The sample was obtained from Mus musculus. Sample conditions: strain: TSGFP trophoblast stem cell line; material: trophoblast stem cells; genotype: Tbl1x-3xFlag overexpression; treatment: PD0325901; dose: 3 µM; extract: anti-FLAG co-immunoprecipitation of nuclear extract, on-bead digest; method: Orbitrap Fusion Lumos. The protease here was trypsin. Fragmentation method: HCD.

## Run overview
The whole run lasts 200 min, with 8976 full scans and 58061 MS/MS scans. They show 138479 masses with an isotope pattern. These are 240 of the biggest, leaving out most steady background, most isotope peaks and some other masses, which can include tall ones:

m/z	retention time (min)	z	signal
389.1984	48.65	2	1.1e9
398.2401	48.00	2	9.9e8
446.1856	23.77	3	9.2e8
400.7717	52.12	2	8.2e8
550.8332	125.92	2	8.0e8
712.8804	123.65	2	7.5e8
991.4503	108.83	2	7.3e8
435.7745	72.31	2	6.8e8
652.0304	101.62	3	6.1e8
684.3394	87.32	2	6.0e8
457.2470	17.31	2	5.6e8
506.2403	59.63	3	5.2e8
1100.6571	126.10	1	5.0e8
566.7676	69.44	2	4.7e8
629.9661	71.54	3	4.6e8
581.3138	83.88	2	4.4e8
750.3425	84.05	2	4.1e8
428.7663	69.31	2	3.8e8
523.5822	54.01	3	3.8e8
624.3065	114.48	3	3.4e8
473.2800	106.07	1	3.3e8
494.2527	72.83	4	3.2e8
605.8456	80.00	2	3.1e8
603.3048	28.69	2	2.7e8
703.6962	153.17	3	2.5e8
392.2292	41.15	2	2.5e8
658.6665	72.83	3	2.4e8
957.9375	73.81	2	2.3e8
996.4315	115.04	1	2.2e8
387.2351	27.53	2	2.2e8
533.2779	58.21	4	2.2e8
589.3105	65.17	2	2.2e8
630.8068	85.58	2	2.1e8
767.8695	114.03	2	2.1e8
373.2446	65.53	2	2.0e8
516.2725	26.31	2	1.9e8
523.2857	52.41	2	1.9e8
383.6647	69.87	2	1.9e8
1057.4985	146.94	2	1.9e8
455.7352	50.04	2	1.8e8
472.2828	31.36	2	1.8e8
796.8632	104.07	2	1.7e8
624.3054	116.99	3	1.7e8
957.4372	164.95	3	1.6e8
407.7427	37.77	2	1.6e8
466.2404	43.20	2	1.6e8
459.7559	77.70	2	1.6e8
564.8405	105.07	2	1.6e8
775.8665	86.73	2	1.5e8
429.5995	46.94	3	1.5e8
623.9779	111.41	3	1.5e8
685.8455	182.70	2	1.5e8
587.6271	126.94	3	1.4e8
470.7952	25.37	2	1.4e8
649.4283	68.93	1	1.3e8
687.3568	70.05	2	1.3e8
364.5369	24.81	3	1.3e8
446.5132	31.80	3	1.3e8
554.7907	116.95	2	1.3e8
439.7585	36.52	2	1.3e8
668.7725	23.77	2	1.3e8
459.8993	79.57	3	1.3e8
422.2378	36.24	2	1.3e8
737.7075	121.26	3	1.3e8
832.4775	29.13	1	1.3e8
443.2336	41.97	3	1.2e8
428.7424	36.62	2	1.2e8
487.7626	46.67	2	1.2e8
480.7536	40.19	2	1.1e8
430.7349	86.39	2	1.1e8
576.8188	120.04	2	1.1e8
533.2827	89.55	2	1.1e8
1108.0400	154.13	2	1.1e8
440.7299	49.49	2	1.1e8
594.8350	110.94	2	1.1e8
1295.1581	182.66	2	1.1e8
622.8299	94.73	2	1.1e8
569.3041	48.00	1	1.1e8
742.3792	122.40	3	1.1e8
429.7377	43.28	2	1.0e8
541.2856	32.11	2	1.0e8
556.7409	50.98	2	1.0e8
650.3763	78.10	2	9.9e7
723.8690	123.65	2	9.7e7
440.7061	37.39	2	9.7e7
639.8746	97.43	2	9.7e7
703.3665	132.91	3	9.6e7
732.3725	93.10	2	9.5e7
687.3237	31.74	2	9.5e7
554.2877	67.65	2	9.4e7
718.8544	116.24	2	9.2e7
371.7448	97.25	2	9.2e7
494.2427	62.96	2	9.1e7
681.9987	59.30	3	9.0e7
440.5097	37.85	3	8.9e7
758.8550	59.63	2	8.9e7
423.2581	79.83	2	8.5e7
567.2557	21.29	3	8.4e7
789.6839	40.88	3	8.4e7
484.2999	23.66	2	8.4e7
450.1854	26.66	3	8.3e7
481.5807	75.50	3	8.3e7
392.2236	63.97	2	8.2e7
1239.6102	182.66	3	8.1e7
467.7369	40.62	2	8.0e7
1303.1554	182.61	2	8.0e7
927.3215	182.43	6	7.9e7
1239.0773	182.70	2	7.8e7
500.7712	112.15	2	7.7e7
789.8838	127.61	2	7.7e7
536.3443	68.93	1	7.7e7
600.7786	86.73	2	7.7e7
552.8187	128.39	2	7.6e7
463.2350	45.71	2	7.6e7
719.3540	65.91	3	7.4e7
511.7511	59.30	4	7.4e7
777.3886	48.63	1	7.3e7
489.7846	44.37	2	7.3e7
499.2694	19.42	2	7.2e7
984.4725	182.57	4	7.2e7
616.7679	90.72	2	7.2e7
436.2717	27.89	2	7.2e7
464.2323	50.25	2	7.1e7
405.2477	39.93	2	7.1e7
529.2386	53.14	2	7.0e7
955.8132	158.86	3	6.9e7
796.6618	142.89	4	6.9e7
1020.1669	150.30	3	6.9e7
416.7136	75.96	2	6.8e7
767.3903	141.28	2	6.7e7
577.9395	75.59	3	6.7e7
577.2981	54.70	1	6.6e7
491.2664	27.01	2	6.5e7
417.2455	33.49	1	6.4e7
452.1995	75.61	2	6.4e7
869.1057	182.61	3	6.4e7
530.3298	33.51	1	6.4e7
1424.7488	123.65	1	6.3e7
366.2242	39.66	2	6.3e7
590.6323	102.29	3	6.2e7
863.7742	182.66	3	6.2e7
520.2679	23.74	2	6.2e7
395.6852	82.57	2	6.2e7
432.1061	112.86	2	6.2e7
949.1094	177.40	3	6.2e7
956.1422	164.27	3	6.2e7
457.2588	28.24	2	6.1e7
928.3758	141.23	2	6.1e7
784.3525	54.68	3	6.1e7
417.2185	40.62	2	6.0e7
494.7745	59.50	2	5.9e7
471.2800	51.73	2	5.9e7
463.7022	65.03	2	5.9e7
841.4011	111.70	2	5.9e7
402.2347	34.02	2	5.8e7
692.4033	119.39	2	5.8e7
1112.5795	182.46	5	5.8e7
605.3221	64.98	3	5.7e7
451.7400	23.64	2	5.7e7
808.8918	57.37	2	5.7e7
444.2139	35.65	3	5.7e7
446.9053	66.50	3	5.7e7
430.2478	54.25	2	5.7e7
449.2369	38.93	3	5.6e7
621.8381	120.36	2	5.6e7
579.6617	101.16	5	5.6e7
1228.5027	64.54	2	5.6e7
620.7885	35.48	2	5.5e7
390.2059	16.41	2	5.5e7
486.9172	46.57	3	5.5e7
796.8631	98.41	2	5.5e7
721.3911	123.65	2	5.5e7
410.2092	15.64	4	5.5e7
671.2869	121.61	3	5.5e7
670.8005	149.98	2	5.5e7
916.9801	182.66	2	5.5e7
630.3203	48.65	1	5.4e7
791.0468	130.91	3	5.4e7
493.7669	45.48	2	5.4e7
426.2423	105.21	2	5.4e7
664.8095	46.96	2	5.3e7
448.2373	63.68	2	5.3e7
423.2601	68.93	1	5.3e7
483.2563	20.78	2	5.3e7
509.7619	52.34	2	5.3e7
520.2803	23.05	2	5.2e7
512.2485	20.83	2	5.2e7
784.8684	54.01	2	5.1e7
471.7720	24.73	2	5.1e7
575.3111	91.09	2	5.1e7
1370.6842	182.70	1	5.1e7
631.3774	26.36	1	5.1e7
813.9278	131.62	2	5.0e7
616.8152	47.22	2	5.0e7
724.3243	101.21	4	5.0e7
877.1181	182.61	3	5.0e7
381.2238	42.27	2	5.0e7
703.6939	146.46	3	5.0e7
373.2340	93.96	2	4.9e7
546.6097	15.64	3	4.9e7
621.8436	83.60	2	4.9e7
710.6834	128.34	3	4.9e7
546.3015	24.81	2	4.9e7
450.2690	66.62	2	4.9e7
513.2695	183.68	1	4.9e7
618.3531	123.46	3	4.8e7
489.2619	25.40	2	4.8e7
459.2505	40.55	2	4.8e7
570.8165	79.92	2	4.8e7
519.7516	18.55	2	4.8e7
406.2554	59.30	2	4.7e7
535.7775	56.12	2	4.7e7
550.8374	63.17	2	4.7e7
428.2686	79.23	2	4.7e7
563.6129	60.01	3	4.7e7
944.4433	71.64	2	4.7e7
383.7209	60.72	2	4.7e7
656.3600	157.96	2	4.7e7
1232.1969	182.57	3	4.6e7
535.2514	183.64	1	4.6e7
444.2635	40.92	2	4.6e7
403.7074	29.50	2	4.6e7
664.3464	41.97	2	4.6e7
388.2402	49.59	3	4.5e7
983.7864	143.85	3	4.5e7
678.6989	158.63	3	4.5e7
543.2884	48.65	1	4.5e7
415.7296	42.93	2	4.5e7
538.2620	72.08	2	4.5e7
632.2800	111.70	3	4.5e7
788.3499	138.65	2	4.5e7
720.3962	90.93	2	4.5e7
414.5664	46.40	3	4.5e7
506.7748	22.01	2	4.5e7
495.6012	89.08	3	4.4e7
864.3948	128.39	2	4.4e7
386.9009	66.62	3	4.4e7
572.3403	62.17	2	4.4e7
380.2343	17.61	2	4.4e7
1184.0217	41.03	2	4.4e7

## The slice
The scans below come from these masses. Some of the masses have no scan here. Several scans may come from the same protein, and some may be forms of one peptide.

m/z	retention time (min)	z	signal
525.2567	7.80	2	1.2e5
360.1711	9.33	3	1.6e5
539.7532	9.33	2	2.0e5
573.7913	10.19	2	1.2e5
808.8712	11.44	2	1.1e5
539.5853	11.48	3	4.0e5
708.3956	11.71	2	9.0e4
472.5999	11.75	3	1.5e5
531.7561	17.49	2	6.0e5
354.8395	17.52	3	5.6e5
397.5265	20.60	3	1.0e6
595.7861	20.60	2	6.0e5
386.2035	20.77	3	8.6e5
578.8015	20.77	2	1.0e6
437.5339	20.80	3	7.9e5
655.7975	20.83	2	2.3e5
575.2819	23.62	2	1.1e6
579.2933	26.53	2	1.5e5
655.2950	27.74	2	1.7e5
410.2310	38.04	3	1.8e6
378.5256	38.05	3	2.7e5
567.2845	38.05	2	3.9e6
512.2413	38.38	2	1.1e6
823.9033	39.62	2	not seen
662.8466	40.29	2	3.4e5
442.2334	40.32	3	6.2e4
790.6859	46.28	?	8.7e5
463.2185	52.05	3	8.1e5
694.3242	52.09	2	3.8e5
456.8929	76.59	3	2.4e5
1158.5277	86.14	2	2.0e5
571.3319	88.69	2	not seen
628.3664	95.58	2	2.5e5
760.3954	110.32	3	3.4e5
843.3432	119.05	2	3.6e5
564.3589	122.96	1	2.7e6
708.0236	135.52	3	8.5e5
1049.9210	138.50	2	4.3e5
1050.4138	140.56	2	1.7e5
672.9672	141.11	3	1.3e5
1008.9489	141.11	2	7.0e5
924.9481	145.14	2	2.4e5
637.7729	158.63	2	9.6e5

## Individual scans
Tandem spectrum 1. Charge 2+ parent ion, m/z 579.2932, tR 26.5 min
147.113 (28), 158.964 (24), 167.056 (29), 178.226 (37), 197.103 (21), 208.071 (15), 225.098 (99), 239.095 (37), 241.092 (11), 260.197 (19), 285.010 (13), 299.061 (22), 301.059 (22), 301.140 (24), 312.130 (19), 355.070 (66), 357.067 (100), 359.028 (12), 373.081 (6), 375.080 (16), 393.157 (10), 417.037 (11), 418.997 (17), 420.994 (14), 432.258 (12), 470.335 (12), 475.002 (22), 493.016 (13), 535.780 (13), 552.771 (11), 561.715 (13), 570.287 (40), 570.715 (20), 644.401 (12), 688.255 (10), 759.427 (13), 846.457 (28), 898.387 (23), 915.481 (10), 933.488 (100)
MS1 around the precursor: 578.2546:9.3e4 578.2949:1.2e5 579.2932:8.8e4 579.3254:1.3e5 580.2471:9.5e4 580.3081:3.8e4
Proposed peptide: SHSSN[Deamidated]SSPIIK (0.98)
Fragment assignments: 147.113 [y1], 260.197 [y2], 470.335 [y4], 644.401 [y6], 759.427 [y7], 846.457 [y8], 933.488 [y9], 535.780 [y10^2], 225.098 [b2], 312.130 [b3], 688.255 [b7], 393.157 [b8^2], 898.387 [b9], 915.481 [y9-18], 197.103 [a2], 570.287 [prec-18^2]

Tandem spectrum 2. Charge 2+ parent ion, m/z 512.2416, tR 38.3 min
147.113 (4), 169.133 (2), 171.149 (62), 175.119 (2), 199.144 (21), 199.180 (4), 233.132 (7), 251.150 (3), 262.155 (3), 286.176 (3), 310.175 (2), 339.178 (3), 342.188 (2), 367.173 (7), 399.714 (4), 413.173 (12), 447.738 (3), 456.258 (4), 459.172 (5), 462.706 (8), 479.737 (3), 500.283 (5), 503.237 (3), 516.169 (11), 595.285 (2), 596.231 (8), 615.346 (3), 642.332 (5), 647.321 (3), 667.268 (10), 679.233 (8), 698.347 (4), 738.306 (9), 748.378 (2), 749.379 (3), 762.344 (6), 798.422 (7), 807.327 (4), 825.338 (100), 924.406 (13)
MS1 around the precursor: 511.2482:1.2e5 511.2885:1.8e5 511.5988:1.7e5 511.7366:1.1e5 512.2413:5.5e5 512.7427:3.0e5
Proposed peptide: VVSAAHC[Methylthio]YK (0.99)
Fragment assignments: 147.113 [y1], 310.175 [y2], 459.172 [y3], 596.231 [y4], 667.268 [y5], 738.306 [y6], 825.338 [y7], 413.173 [y7^2], 924.406 [y8], 462.706 [y8^2], 199.144 [b2], 286.176 [b3], 807.327 [y7-18], 171.149 [a2], 503.237 [prec-18^2], 367.173 [int SAAH]

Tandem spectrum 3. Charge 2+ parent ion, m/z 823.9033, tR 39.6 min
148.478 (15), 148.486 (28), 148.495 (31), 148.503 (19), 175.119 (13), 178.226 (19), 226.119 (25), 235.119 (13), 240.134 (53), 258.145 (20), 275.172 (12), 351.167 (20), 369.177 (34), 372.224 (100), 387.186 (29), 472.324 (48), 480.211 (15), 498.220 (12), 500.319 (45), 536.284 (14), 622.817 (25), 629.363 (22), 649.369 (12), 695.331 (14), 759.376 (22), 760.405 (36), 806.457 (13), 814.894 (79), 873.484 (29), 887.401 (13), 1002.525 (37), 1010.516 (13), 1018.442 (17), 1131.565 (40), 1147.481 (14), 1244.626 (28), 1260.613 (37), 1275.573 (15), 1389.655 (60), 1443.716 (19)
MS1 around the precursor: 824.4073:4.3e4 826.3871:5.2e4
Proposed peptide: EKEEEELMEKPQK (0.99)
Fragment assignments: 275.172 [y2], 372.224 [y3], 500.319 [y4], 629.363 [y5], 760.405 [y6], 873.484 [y7], 1002.525 [y8], 1131.565 [y9], 1260.613 [y10], 1389.655 [y11], 695.331 [y11^2], 759.376 [y12^2], 258.145 [b2], 387.186 [b3], 887.401 [b7], 1018.442 [b8], 1147.481 [b9], 1275.573 [b10], 240.134 [b2-18], 369.177 [b3-18], 498.220 [b4-18], 814.894 [prec-18^2], 226.119 [int PQ]

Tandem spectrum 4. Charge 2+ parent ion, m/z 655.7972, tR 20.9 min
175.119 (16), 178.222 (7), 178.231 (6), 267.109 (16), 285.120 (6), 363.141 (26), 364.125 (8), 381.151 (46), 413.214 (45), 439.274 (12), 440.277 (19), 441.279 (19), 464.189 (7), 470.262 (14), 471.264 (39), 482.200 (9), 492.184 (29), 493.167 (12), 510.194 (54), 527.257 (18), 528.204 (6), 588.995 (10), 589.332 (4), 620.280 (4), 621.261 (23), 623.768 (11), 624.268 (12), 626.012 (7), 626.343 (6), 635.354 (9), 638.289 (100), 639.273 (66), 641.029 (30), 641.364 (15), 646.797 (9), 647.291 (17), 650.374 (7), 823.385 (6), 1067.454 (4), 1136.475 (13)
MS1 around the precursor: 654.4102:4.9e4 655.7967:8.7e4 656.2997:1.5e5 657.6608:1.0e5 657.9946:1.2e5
Proposed peptide: SRDEGYQYHR (0.90)
Fragment assignments: 175.119 [y1], 823.385 [y6], 1067.454 [y8], 1136.475 [b9], 528.204 [b5-17], 646.797 [prec-18^2], 647.291 [prec-17^2]

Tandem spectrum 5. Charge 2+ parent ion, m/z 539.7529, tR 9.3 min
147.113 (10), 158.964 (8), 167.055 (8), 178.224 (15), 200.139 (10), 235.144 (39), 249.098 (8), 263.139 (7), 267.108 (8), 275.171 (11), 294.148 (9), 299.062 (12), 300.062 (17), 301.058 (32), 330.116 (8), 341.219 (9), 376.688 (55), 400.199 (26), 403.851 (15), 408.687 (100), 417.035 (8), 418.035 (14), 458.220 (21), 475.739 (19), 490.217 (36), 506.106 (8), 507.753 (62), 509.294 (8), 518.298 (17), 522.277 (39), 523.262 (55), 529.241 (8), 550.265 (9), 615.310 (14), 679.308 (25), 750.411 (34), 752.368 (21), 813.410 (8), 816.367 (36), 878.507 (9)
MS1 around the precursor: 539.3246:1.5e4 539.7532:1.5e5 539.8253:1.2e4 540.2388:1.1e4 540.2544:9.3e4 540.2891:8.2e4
Proposed peptide: VYHEQQM[Oxidation]K (0.99)
Fragment assignments: 147.113 [y1], 294.148 [y2], 550.265 [y4], 679.308 [y5], 816.367 [y6], 408.687 [y6^2], 490.217 [y7^2], 263.139 [b2], 400.199 [b3], 529.241 [b4], 615.310 [y5-64], 752.368 [y6-64], 376.688 [y6-64^2], 458.220 [y7-64^2], 235.144 [a2], 507.753 [prec-64^2]

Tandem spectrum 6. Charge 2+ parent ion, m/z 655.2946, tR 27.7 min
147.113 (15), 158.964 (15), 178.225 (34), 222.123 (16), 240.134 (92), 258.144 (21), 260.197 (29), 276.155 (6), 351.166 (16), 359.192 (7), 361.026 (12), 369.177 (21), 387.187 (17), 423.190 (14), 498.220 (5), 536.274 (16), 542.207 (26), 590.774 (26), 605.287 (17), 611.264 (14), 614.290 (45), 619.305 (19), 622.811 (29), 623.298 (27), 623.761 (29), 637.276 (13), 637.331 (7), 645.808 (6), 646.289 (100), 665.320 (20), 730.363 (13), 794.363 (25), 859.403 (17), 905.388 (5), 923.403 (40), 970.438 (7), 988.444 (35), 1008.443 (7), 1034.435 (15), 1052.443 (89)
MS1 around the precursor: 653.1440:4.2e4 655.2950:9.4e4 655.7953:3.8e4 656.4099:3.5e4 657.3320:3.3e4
Relative to scan 3, the neutral mass is about 337.22 Da lighter. The peaks in common include that scan's b2 and b3. Shifted by that mass: that scan's y6 to 423.190 (y3 here), y7 to 536.274 (y4 here), y8 to 665.320 (y5 here), y9 to 794.363 (y6 here), y10 to 923.403 (y7 here).
Proposed peptide: EKEEEELM[Oxidation]EK (0.99)
Fragment assignments: 147.113 [y1], 276.155 [y2], 423.190 [y3], 536.274 [y4], 665.320 [y5], 794.363 [y6], 923.403 [y7], 1052.443 [y8], 590.774 [y9^2], 258.144 [b2], 387.187 [b3], 1034.435 [b8], 730.363 [y6-64], 859.403 [y7-64], 905.388 [y7-18], 988.444 [y8-64], 240.134 [b2-18], 369.177 [b3-18], 498.220 [b4-18], 970.438 [b8-64], 359.192 [a3], 623.298 [prec-64^2], 646.289 [prec-18^2]

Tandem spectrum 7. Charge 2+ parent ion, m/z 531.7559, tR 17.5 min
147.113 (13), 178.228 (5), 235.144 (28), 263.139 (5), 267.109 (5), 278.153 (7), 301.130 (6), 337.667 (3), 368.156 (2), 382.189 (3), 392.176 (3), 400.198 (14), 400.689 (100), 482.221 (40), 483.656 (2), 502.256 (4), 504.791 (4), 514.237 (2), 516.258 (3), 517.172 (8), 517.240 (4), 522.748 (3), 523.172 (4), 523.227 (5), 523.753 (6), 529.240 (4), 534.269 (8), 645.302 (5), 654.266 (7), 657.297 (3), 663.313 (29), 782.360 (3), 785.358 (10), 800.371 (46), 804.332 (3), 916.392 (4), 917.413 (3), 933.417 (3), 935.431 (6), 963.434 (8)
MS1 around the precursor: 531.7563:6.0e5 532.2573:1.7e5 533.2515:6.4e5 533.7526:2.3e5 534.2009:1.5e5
Compared with scan 5, this peptide measures about 15.99 Da lighter. Shared peaks include that scan's b2, b3, b4 and y1. Moved by the same mass, divided by the ion's charge: scan 5's y2 to 278.153, y4 to 534.269, y5 to 663.313, y6 to 800.371, y6^2 to 400.689.
Proposed peptide: VYHEQQMK (0.99)
Fragment assignments: 147.113 [y1], 278.153 [y2], 534.269 [y4], 663.313 [y5], 800.371 [y6], 400.689 [y6^2], 963.434 [y7], 482.221 [y7^2], 263.139 [b2], 400.198 [b3], 529.240 [b4], 657.297 [b5], 785.358 [b6], 916.392 [b7], 516.258 [y4-18], 517.240 [y4-17], 645.302 [y5-18], 782.360 [y6-18], 392.176 [y6-17^2], 382.189 [b3-18], 235.144 [a2], 522.748 [prec-18^2], 267.109 [int HE], 301.130 [int YH], 523.227 [int HEQQ]

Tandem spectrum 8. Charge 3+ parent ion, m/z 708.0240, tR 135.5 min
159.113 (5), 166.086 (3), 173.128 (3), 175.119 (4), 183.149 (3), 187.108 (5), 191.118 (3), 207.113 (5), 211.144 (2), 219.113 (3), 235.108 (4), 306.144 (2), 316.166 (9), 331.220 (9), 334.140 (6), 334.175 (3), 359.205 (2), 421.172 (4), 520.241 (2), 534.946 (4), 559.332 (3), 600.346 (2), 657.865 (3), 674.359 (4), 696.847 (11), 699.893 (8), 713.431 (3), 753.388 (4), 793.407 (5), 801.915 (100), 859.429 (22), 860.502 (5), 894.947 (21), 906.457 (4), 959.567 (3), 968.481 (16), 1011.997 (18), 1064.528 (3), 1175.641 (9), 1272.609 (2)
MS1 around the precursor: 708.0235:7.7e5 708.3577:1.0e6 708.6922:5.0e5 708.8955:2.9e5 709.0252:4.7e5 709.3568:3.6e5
Proposed peptide: VSFADPIYQAGLADDIDRR (0.99)
Fragment assignments: 175.119 [y1], 331.220 [y2], 559.332 [y4], 674.359 [y5], 696.847 [y12^2], 753.388 [y13^2], 801.915 [y14^2], 859.429 [y15^2], 894.947 [y16^2], 968.481 [y17^2], 1011.997 [y18^2], 187.108 [b2], 334.175 [b3], 520.241 [b5], 793.407 [y14-17^2], 316.166 [b3-18], 159.113 [a2], 183.149 [int PI-28], 191.118 [int FA-28], 207.113 [int SF-28], 211.144 [int PI], 219.113 [int FA], 235.108 [int SF], 306.144 [int SFA], 334.140 [int FAD], 421.172 [int SFAD]
Likely co-fragmented peptide: QLSEVFIQLPSR [z=2] - 359.205 [y3], 600.346 [y5], 713.431 [y6], 860.502 [y7], 959.567 [y8], 1175.641 [y10]

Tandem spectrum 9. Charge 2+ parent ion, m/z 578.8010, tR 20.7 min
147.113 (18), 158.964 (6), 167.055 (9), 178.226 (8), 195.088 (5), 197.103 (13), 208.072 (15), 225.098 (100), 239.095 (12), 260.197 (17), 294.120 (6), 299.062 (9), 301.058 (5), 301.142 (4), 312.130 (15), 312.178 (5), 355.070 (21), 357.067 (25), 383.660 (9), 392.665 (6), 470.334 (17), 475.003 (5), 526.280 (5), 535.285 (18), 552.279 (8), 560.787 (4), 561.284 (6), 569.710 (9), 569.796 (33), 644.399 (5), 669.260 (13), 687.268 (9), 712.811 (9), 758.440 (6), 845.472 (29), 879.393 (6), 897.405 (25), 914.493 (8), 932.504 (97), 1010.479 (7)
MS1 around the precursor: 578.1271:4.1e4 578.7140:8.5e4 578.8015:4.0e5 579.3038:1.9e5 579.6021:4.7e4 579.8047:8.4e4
Against scan 1, this peptide measures about 0.98 Da lighter. Shared peaks include scan 1's b2, b3, y1, y2, y4 and y6. Shifted by that mass, divided by the ion's charge: that scan's b7 to 687.268, b8^2 to 392.665, b9 to 897.405, y7 to 758.440, y8 to 845.472.
Proposed peptide: SHSSNSSPIIK (0.99)
Fragment assignments: 147.113 [y1], 260.197 [y2], 470.334 [y4], 644.399 [y6], 758.440 [y7], 845.472 [y8], 932.504 [y9], 535.285 [y10^2], 225.098 [b2], 312.130 [b3], 687.268 [b7], 392.665 [b8^2], 897.405 [b9], 914.493 [y9-18], 526.280 [y10-18^2], 294.120 [b3-18], 669.260 [b7-18], 383.660 [b8-18^2], 879.393 [b9-18], 197.103 [a2], 569.796 [prec-18^2]

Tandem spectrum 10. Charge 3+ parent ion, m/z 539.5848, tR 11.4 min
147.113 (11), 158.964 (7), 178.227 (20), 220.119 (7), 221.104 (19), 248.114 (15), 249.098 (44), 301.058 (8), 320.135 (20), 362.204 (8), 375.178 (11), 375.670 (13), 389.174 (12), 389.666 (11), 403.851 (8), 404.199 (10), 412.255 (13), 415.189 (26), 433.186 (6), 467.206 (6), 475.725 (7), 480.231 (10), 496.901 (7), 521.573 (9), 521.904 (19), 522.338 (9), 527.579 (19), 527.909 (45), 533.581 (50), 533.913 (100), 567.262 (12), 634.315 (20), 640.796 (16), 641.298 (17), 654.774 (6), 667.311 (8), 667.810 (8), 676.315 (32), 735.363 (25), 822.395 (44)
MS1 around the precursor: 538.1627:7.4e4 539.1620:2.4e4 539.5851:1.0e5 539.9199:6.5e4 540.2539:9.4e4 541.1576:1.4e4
Proposed peptide: QHAFSSHSTGSQSQK (0.99)
Fragment assignments: 147.113 [y1], 362.204 [y3], 634.315 [y6], 735.363 [y7], 822.395 [y8], 480.231 [y9^2], 567.262 [y11^2], 640.796 [y12^2], 676.315 [y13^2], 496.901 [y14^3], 667.311 [y13-18^2], 248.114 [b2-18], 249.098 [b2-17], 320.135 [b3-17], 467.206 [b4-17], 389.174 [b7-18^2], 389.666 [b7-17^2], 433.186 [b8-17^2], 533.581 [prec-18^3], 533.913 [prec-17^3], 641.298 [y12^2+i], 667.810 [y13-18^2+i]

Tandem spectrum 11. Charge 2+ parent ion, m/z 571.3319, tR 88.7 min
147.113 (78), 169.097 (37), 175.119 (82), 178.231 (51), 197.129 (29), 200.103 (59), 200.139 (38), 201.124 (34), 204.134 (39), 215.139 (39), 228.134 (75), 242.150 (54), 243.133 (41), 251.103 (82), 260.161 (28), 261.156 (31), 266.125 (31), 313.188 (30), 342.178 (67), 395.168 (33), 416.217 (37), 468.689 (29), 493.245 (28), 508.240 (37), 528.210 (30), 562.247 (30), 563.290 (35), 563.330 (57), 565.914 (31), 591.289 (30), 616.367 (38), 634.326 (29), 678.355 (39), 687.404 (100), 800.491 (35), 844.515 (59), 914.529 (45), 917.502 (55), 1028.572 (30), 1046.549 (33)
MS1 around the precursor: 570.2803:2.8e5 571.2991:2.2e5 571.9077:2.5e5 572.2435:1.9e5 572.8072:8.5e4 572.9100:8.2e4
Proposed peptide: INNIAIEINK (0.99)
Fragment assignments: 147.113 [y1], 261.156 [y2], 616.367 [y5], 687.404 [y6], 800.491 [y7], 914.529 [y8], 1028.572 [y9], 228.134 [b2], 342.178 [b3], 200.139 [a2]

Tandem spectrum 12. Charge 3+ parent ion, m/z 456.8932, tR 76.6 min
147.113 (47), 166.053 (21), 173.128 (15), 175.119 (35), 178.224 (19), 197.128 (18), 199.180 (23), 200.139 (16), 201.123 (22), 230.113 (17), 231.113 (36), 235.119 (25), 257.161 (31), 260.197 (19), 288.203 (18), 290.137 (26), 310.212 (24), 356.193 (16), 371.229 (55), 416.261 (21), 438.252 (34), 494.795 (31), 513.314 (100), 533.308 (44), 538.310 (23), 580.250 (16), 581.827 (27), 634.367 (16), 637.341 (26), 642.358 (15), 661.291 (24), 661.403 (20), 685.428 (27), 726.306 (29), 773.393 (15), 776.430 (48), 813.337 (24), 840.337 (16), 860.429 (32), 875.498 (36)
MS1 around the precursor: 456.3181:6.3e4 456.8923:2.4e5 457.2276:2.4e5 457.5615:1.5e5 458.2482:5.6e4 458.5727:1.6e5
Proposed peptide: C[Methylthio]GSSLVDKPFAAK (0.99)
Fragment assignments: 147.113 [y1], 533.308 [y5], 661.403 [y6], 776.430 [y7], 875.498 [y8], 438.252 [y8^2], 494.795 [y9^2], 538.310 [y10^2], 581.827 [y11^2], 200.139 [y2-18], 201.123 [y2-17]

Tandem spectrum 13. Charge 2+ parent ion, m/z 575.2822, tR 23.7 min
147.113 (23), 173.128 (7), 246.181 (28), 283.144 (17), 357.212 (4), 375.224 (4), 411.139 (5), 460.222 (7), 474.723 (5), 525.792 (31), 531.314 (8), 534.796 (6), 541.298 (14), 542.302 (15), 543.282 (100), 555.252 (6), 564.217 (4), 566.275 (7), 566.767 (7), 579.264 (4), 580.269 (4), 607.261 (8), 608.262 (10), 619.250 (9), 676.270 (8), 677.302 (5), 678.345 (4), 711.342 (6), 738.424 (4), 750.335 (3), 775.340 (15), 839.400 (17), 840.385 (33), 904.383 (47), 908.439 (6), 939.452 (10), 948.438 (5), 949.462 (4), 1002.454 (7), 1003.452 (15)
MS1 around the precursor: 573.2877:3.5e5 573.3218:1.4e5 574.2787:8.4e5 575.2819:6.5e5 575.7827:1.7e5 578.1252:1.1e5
Proposed peptide: RM[Oxidation]EADGVEVK (0.99)
Fragment assignments: 147.113 [y1], 246.181 [y2], 375.224 [y3], 531.314 [y5], 619.250 [b5], 676.270 [b6], 775.340 [b7], 904.383 [b8], 1003.452 [b9], 357.212 [y3-18], 555.252 [b5-64], 711.342 [b7-64], 840.385 [b8-64], 939.452 [b9-64], 543.282 [prec-64^2], 566.275 [prec-18^2], 566.767 [prec-17^2]

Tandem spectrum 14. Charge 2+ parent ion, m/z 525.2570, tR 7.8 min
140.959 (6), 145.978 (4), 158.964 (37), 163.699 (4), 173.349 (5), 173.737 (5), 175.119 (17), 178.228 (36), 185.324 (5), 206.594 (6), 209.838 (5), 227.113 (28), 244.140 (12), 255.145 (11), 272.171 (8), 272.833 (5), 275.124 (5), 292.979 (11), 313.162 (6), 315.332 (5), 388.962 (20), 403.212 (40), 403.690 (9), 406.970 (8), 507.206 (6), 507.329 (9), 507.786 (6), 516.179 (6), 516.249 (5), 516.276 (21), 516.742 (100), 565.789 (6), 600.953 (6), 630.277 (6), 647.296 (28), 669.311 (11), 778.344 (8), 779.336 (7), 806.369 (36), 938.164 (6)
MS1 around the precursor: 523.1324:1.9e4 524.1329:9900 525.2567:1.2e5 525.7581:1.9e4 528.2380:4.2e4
Proposed peptide: SRHHEMPR (0.98)
Fragment assignments: 175.119 [y1], 272.171 [y2], 403.212 [y3], 669.311 [y5], 806.369 [y6], 403.690 [y6^2], 244.140 [b2], 647.296 [b5], 778.344 [b6], 255.145 [y2-17], 227.113 [b2-17], 630.277 [b5-17], 516.249 [prec-18^2], 516.742 [prec-17^2], 275.124 [int HH]

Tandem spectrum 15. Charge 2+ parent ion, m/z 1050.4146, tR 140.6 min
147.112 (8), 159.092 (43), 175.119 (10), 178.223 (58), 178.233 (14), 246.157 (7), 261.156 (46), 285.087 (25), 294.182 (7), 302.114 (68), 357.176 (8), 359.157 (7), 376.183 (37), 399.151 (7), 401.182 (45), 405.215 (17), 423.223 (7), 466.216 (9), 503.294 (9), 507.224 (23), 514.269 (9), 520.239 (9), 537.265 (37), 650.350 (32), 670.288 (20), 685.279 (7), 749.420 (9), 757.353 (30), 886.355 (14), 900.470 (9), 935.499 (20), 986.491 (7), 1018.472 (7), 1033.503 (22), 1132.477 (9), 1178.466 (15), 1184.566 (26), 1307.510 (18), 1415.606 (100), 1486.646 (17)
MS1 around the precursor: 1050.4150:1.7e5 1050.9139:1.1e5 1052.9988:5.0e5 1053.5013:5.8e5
Proposed peptide: WDFDTQEEYSEYMN[Deamidated]NK (0.95)
Fragment assignments: 147.112 [y1], 261.156 [y2], 376.183 [y3], 507.224 [y4], 670.288 [y5], 886.355 [y7], 1178.466 [y9], 1307.510 [y10], 302.114 [b2], 359.157 [y3-17], 159.092 [imm(W)]

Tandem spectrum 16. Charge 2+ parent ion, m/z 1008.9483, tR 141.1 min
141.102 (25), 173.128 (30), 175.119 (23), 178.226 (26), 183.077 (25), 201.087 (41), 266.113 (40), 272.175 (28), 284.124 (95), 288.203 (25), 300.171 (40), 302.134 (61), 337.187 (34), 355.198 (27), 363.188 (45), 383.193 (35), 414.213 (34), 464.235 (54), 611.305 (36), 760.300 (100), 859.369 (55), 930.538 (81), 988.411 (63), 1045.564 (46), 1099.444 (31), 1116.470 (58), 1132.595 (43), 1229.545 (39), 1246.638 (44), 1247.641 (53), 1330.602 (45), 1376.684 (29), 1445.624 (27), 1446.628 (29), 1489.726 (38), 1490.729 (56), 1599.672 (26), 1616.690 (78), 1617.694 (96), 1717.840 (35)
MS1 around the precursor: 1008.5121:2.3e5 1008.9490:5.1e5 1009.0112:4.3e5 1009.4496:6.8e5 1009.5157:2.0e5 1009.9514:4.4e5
Proposed peptide: EATVGNDTLQEVC[Methylthio]FTSEK (0.99)
Fragment assignments: 363.188 [y3], 464.235 [y4], 611.305 [y5], 760.300 [y6], 859.369 [y7], 988.411 [y8], 1116.470 [y9], 1229.545 [y10], 1330.602 [y11], 1445.624 [y12], 1616.690 [y14], 201.087 [b2], 302.134 [b3], 1099.444 [y9-17], 1599.672 [y14-17], 183.077 [b2-18], 284.124 [b3-18], 383.193 [b4-18], 1446.628 [y12+i], 1617.694 [y14+i]

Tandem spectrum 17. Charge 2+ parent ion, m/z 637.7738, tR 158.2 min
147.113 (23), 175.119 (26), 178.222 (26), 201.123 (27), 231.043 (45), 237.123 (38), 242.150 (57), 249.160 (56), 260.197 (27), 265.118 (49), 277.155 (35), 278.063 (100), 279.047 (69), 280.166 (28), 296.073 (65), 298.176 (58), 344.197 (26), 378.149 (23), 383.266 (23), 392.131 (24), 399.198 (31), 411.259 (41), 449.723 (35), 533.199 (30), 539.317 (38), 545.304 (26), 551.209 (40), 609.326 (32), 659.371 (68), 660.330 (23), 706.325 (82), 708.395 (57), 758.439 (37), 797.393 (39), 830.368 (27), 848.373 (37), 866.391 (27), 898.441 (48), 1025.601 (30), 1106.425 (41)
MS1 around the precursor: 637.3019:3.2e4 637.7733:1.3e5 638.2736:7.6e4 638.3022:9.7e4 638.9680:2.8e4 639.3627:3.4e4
Proposed peptide: SSGSSYPSLLQC[Methylthio] (0.90)
Fragment assignments: 296.073 [y2], 706.325 [y6], 866.391 [b9], 278.063 [y2-18], 279.047 [y2-17], 392.131 [y3-17], 551.209 [b6-18], 848.373 [b9-18], 280.166 [int PSL-18], 298.176 [int PSL], 411.259 [int PSLL], 539.317 [int PSLLQ]

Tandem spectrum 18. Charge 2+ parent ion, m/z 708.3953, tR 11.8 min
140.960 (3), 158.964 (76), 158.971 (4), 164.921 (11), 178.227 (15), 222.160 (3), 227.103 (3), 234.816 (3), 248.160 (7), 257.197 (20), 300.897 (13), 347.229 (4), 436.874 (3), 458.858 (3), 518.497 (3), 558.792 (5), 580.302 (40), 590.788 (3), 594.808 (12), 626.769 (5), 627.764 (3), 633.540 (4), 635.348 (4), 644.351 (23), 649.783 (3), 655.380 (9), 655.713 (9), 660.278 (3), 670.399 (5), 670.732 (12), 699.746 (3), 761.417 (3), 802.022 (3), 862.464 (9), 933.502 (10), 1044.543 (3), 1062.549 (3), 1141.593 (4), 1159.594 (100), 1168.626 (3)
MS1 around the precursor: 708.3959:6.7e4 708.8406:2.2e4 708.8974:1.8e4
Proposed peptide: KKPEATSQAQVTK (0.99)
Fragment assignments: 248.160 [y2], 347.229 [y3], 761.417 [y7], 862.464 [y8], 933.502 [y9], 1062.549 [y10], 1159.594 [y11], 580.302 [y11^2], 644.351 [y12^2], 257.197 [b2], 655.380 [b6], 1168.626 [b11], 635.348 [b12^2], 1044.543 [y10-18], 1141.593 [y11-18], 227.103 [int PE]

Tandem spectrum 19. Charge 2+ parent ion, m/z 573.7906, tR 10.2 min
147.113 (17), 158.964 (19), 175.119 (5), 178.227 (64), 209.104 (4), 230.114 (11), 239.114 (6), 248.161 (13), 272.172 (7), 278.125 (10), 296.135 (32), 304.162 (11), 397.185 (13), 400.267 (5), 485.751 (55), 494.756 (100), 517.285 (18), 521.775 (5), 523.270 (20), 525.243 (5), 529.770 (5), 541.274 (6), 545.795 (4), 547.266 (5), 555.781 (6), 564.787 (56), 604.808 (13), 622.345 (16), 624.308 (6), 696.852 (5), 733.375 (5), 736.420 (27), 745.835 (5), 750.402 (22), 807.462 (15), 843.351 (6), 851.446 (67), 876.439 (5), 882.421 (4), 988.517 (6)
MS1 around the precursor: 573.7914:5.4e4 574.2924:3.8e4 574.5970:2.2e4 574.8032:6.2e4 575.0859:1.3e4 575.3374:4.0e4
Proposed peptide: SAHTQVSTSTK (0.99)
Fragment assignments: 147.113 [y1], 248.161 [y2], 523.270 [y5], 622.345 [y6], 750.402 [y7], 851.446 [y8], 988.517 [y9], 494.756 [y9^2], 296.135 [b3], 397.185 [b4], 525.243 [b5], 624.308 [b6], 733.375 [y7-17], 485.751 [y9-18^2], 278.125 [b3-18], 564.787 [prec-18^2], 209.104 [int AH], 230.114 [int TQ], 239.114 [int HT]

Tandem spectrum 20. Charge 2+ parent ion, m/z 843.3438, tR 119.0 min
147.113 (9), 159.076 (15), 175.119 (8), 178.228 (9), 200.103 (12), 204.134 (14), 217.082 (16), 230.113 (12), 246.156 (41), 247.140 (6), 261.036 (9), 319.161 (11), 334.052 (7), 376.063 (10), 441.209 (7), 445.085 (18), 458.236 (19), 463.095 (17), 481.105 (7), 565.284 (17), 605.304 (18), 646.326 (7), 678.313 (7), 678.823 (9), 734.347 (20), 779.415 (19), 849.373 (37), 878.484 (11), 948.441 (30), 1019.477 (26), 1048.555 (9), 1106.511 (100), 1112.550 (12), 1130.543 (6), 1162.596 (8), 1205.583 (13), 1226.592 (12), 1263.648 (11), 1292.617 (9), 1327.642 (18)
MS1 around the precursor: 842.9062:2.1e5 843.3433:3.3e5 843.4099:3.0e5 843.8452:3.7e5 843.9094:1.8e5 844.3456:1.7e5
Proposed peptide: EC[Methylthio]DSVSAVDEFPDAR (0.99)
Fragment assignments: 175.119 [y1], 246.156 [y2], 458.236 [y4], 605.304 [y5], 734.347 [y6], 849.373 [y7], 948.441 [y8], 1019.477 [y9], 1106.511 [y10], 1205.583 [y11], 1292.617 [y12], 481.105 [b4], 441.209 [y4-17], 261.036 [b2-18], 376.063 [b3-18], 463.095 [b4-18], 159.076 [int SA]

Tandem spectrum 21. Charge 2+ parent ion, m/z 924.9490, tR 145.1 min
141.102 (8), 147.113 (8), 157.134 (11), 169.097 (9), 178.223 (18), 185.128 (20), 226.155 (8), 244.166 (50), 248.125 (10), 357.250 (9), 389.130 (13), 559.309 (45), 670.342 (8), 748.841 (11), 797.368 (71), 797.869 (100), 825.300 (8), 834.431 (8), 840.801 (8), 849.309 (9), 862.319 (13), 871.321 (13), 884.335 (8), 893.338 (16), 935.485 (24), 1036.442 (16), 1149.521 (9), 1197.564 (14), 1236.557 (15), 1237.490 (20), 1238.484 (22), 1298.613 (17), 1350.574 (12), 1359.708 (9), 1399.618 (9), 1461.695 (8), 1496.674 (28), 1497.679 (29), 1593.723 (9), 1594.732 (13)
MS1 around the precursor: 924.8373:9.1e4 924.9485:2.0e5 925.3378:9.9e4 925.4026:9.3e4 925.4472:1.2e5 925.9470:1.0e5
Proposed peptide: AIAPPYSLC[Methylthio]QTGEDLPK (0.99)
Fragment assignments: 147.113 [y1], 244.166 [y2], 357.250 [y3], 1036.442 [y9], 1149.521 [y10], 1236.557 [y11], 1399.618 [y12], 1496.674 [y13], 748.841 [y13^2], 1593.723 [y14], 797.368 [y14^2], 185.128 [b2], 226.155 [y2-18], 157.134 [a2], 797.869 [y14^2+i], 1497.679 [y13+i], 1594.732 [y14+i]

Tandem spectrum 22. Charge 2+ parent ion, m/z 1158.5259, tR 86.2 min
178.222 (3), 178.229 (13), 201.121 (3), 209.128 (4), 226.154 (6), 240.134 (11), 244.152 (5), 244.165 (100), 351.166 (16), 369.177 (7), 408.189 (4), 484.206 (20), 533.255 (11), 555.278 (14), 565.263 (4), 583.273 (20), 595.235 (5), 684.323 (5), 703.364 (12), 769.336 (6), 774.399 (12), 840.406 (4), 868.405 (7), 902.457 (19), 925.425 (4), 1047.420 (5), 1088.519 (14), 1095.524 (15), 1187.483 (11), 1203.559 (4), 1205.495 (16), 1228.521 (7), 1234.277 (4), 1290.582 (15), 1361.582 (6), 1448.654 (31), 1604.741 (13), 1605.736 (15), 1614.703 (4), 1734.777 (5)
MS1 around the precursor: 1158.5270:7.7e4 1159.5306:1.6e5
Proposed peptide: [Gln->pyro-Glu]-QKEDVEGVGTSDGEGAAGLSSDPK (0.99)
Fragment assignments: 244.165 [y2], 533.255 [y5], 703.364 [y7], 774.399 [y8], 902.457 [y10], 1088.519 [y12], 1203.559 [y13], 1290.582 [y14], 1448.654 [y16], 1604.741 [y18], 240.134 [b2], 369.177 [b3], 484.206 [b4], 583.273 [b5], 769.336 [b7], 868.405 [b8], 925.425 [b9], 226.154 [y2-18], 351.166 [b3-18], 565.263 [b5-18], 555.278 [a5], 840.406 [a8], 1605.736 [y18+i]

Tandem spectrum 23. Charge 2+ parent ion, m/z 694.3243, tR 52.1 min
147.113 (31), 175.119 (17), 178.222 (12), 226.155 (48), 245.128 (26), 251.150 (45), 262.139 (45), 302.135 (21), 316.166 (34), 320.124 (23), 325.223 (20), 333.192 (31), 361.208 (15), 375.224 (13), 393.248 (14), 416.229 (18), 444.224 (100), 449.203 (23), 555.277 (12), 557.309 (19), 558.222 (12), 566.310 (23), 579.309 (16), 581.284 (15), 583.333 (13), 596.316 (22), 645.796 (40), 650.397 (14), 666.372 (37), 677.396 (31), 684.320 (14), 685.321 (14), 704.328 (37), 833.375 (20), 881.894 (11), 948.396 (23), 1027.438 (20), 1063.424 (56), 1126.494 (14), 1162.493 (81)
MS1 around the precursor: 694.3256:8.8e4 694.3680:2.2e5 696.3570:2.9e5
Proposed peptide: PKVDDEPMDVDK (0.99)
Fragment assignments: 147.113 [y1], 262.139 [y2], 361.208 [y3], 704.328 [y6], 833.375 [y7], 948.396 [y8], 1063.424 [y9], 1162.493 [y10], 645.796 [y11^2], 226.155 [b2], 325.223 [b3], 555.277 [b5], 684.320 [b6], 1027.438 [b9], 685.321 [prec-18^2], 558.222 [int PMDVD]

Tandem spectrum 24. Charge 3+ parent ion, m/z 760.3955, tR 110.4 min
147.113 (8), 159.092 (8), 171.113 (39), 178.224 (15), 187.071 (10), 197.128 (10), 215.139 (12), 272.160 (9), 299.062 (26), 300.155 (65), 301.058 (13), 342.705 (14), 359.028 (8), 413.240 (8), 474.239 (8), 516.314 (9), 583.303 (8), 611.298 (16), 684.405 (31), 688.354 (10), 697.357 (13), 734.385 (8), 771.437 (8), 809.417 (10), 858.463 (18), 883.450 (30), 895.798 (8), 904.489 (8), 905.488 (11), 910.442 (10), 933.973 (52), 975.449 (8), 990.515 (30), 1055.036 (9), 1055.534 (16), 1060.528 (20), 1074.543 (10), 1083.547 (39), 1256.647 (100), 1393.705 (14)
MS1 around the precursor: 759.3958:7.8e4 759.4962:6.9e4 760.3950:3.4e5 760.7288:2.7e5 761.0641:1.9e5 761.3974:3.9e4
Proposed peptide: LGELTMQLHPVSDSSPAGAQIK (0.99)
Fragment assignments: 147.113 [y1], 516.314 [y5], 684.405 [y7], 342.705 [y7^2], 771.437 [y8], 858.463 [y9], 1060.528 [y11], 1256.647 [y13], 1393.705 [y14], 697.357 [y14^2], 883.450 [y17^2], 933.973 [y18^2], 990.515 [y19^2], 1055.036 [y20^2], 1083.547 [y21^2], 171.113 [b2], 300.155 [b3], 413.240 [b4], 688.354 [y14-18^2], 809.417 [y16-17^2], 1074.543 [y21-18^2], 272.160 [a3], 187.071 [int GE], 197.128 [int PV], 215.139 [int LT], 474.239 [int LTMQ], 1055.534 [y20^2+i]

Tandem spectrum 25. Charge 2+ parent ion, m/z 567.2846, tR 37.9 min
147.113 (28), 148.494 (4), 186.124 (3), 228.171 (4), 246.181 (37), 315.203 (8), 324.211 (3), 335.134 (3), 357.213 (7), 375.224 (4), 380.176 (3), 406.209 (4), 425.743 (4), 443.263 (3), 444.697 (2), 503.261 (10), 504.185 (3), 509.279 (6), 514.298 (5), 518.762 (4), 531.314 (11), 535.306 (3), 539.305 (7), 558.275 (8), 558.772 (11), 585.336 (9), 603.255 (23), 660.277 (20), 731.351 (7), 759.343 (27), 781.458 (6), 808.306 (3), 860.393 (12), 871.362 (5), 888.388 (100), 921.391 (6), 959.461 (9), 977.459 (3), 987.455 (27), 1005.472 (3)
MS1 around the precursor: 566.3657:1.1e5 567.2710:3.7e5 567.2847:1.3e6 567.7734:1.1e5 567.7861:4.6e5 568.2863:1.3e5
Compared with scan 13, this peptide measures about 16.00 Da lighter. Shared peaks include that scan's y1, y2, y3 and y5. Moved by the same mass: scan 13's b5 to 603.255, b6 to 660.277, b7 to 759.343, b8 to 888.388, b9 to 987.455.
Proposed peptide: RMEADGVEVK (0.99)
Fragment assignments: 147.113 [y1], 246.181 [y2], 375.224 [y3], 531.314 [y5], 977.459 [y9], 603.255 [b5], 660.277 [b6], 759.343 [b7], 380.176 [b7^2], 888.388 [b8], 444.697 [b8^2], 987.455 [b9], 228.171 [y2-18], 357.213 [y3-18], 871.362 [b8-17], 731.351 [a7], 860.393 [a8], 959.461 [a9], 558.275 [prec-18^2], 558.772 [prec-17^2]

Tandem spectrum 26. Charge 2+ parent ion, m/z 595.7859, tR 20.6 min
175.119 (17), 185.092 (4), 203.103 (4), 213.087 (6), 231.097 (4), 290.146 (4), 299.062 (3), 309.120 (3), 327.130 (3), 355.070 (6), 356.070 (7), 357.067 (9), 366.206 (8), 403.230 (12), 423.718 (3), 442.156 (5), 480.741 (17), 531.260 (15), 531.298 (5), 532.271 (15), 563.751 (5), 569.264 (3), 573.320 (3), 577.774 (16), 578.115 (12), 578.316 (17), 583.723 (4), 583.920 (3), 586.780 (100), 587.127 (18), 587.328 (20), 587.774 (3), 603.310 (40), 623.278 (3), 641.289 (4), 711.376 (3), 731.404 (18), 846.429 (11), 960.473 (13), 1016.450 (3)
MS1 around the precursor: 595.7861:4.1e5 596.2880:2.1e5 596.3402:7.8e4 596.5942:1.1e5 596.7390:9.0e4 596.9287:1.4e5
Proposed peptide: ETNDKAELDR (0.99)
Fragment assignments: 175.119 [y1], 290.146 [y2], 403.230 [y3], 532.271 [y4], 603.310 [y5], 731.404 [y6], 366.206 [y6^2], 846.429 [y7], 423.718 [y7^2], 960.473 [y8], 480.741 [y8^2], 531.260 [y9^2], 231.097 [b2], 1016.450 [b9], 213.087 [b2-18], 327.130 [b3-18], 442.156 [b4-18], 641.289 [b6-18], 203.103 [a2], 586.780 [prec-18^2]

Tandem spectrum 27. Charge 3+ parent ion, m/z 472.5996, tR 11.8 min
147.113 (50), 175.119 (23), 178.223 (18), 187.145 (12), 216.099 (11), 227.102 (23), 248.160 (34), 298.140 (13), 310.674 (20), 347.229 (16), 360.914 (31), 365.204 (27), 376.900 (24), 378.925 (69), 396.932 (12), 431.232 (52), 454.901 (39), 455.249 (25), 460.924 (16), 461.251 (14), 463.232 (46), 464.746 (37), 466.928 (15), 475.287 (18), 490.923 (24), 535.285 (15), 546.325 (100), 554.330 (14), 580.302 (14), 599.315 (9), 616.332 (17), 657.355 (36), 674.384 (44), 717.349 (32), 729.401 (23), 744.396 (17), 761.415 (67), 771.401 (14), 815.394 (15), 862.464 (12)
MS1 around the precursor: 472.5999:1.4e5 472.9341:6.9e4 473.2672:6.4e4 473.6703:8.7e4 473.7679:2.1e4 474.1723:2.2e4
The same neutral mass as scan 18, in a different charge state and at about the same time. Shared peaks include that scan's y2, y3, y7, y8 and y11^2.
Proposed peptide: KKPEATSQAQVTK (0.99)
Fragment assignments: 147.113 [y1], 248.160 [y2], 347.229 [y3], 475.287 [y4], 546.325 [y5], 674.384 [y6], 761.415 [y7], 862.464 [y8], 580.302 [y11^2], 554.330 [b5], 535.285 [b10^2], 657.355 [y6-17], 744.396 [y7-17], 466.928 [prec-17^3], 216.099 [int SQ], 227.102 [int PE], 298.140 [int PEA]

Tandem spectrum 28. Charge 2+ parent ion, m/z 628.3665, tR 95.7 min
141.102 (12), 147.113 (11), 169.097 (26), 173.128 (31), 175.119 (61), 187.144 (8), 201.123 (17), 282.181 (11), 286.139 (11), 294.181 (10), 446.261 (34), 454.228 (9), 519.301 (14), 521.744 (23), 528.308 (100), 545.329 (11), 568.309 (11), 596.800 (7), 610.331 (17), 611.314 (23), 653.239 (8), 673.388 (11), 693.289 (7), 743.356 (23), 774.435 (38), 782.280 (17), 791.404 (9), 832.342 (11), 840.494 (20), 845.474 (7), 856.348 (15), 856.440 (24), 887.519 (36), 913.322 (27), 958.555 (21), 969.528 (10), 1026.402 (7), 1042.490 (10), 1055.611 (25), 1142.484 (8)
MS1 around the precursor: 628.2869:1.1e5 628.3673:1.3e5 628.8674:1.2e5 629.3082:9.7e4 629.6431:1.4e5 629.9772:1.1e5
Proposed peptide: SLPALTQVPTTK (0.99)
Fragment assignments: 147.113 [y1], 446.261 [y4], 545.329 [y5], 673.388 [y6], 774.435 [y7], 887.519 [y8], 958.555 [y9], 1055.611 [y10], 528.308 [y10^2], 201.123 [b2], 519.301 [y10-18^2], 173.128 [a2], 141.102 [int PA-28], 169.097 [int PA], 282.181 [int LPA]

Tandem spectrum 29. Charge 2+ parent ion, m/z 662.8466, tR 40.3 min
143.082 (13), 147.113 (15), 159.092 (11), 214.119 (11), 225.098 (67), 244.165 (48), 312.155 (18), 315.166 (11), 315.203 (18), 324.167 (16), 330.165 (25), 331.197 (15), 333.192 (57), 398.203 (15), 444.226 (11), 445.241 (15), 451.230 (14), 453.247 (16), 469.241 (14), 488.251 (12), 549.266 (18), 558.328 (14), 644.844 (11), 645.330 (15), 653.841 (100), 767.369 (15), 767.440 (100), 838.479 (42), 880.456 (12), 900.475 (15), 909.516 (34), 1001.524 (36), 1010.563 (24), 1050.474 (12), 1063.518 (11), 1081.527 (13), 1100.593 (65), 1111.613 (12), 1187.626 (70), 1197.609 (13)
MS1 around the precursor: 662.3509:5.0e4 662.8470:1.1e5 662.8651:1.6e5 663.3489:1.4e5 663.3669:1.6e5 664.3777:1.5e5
Proposed peptide: HSVTNEVINSPK (0.99)
Fragment assignments: 147.113 [y1], 244.165 [y2], 331.197 [y3], 445.241 [y4], 558.328 [y5], 900.475 [y8], 1001.524 [y9], 1100.593 [y10], 1187.626 [y11], 225.098 [b2], 324.167 [b3], 767.369 [b7], 880.456 [b8], 1081.527 [b10], 1063.518 [b10-18], 653.841 [prec-18^2], 315.166 [int VTN]

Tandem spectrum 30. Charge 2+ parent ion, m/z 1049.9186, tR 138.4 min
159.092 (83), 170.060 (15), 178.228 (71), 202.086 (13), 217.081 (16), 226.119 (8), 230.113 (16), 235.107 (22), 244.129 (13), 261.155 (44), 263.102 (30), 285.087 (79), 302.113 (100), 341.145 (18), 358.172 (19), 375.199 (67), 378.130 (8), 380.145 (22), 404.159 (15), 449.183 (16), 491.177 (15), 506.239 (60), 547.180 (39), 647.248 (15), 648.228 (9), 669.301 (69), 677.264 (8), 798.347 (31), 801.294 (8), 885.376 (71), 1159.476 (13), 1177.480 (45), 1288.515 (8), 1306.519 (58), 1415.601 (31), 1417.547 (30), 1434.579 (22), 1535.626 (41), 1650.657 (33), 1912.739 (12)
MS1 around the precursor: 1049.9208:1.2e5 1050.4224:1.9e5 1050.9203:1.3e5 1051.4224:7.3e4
Against scan 15, the neutral mass is about 0.99 Da lighter. Shared peaks include scan 15's b2 and y2. Shifted by that mass: scan 15's y3 to 375.199, y4 to 506.239, y5 to 669.301, y7 to 885.376, y9 to 1177.480.
Proposed peptide: WDFDTQEEYSEYMNNK (0.99)
Fragment assignments: 261.155 [y2], 375.199 [y3], 506.239 [y4], 669.301 [y5], 798.347 [y6], 885.376 [y7], 1177.480 [y9], 1306.519 [y10], 1434.579 [y11], 1535.626 [y12], 1650.657 [y13], 1912.739 [y15], 302.113 [b2], 449.183 [b3], 244.129 [y2-17], 358.172 [y3-17], 1159.476 [y9-18], 1288.515 [y10-18], 1417.547 [y11-17], 647.248 [b5-18], 217.081 [int DT], 230.113 [int TQ], 235.107 [int DF-28], 263.102 [int DF], 378.130 [int DFD], 380.145 [int EYS], 159.092 [imm(W)]

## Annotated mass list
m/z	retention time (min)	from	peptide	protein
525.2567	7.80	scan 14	SRHHEMPR	Ik
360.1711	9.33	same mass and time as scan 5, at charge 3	VYHEQQM[Oxidation]K	Rif1
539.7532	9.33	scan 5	VYHEQQM[Oxidation]K	Rif1
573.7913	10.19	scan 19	SAHTQVSTSTK	Esco1
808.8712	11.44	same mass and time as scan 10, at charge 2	QHAFSSHSTGSQSQK	Otud4
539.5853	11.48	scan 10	QHAFSSHSTGSQSQK	Otud4
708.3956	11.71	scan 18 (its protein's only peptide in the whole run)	KKPEATSQAQVTK	Tet1 (rests on one peptide)
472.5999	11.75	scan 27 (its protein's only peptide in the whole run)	KKPEATSQAQVTK	Tet1 (rests on one peptide)
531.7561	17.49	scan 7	VYHEQQMK	Rif1
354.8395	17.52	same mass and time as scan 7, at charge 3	VYHEQQMK	Rif1
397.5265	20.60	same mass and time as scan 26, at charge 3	ETNDKAELDR	Ik
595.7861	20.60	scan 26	ETNDKAELDR	Ik
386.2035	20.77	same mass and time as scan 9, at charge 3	SHSSNSSPIIK	Rif1
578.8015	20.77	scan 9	SHSSNSSPIIK	Rif1
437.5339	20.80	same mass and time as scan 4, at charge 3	SRDEGYQYHR	Otud4
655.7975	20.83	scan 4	SRDEGYQYHR	Otud4
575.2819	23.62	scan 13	RM[Oxidation]EADGVEVK	Ik
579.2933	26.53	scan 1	SHSSN[Deamidated]SSPIIK	Rif1
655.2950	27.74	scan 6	EKEEEELM[Oxidation]EK	Ik
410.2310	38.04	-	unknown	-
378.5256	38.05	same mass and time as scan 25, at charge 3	RMEADGVEVK	Ik
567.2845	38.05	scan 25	RMEADGVEVK	Ik
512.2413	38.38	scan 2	VVSAAHC[Methylthio]YK	Trypsin (P00761) of Sus scrofa (or a close relative), a contaminant
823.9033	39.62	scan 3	EKEEEELMEKPQK	Ik
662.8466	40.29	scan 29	HSVTNEVINSPK	Esco1
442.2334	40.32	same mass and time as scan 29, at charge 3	HSVTNEVINSPK	Esco1
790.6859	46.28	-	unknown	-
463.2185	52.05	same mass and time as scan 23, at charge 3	PKVDDEPMDVDK	Ik
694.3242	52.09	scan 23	PKVDDEPMDVDK	Ik
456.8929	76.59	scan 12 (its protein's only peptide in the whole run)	C[Methylthio]GSSLVDKPFAAK	Fhl2 (rests on one peptide)
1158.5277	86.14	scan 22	[Gln->pyro-Glu]-QKEDVEGVGTSDGEGAAGLSSDPK	Cdc26
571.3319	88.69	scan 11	INNIAIEINK	Esco1
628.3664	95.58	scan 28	SLPALTQVPTTK	Larp4b
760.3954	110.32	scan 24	LGELTMQLHPVSDSSPAGAQIK	a variant or close relative of Bacc1
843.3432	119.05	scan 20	EC[Methylthio]DSVSAVDEFPDAR	Otud4
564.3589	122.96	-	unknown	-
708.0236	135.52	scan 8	VSFADPIYQAGLADDIDRR	Rif1
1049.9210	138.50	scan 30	WDFDTQEEYSEYMNNK	Ik
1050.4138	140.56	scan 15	WDFDTQEEYSEYMN[Deamidated]NK	Ik
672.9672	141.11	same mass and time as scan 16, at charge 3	EATVGNDTLQEVC[Methylthio]FTSEK	Rif1
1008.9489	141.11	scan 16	EATVGNDTLQEVC[Methylthio]FTSEK	Rif1
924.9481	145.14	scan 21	AIAPPYSLC[Methylthio]QTGEDLPK	Otud4
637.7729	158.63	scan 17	SSGSSYPSLLQC[Methylthio]	Trypsin (P00761) of Sus scrofa, a contaminant

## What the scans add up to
- Scans 1, 5, 7, 8, 9 and 16: 4 peptides of Telomere-associated protein RIF1 (Rif1, Q6PR54). These scans cover residues 2053-2070, 2152-2170, 2176-2186 and 2308-2315 of its 2419 residues.
- Scans 2 and 17: 2 peptides of Trypsin (P00761, Sus scrofa), a common contaminant. These scans cover residues 43-51 and 134-145 of its 231 residues. 1 of the peptides could also come from a close relative.
- Scans 3, 6, 13, 14, 15, 23, 25, 26 and 30: 7 peptides of Protein Red (Ik, Q9Z1M8). These scans cover residues 55-62, 182-194, 387-398, 481-496, 521-530 and 544-553 of its 557 residues.
- Scans 4, 10, 20 and 21: 4 peptides of OTU domain-containing protein 4 (Otud4, B2RRE7). These scans cover residues 388-402, 673-689, 897-911 and 1073-1082 of its 1107 residues.
- Scans 11, 19 and 29: 3 peptides of N-acetyltransferase ESCO1 (Esco1, Q69Z69). These scans cover residues 193-204, 267-277 and 467-476 of its 843 residues.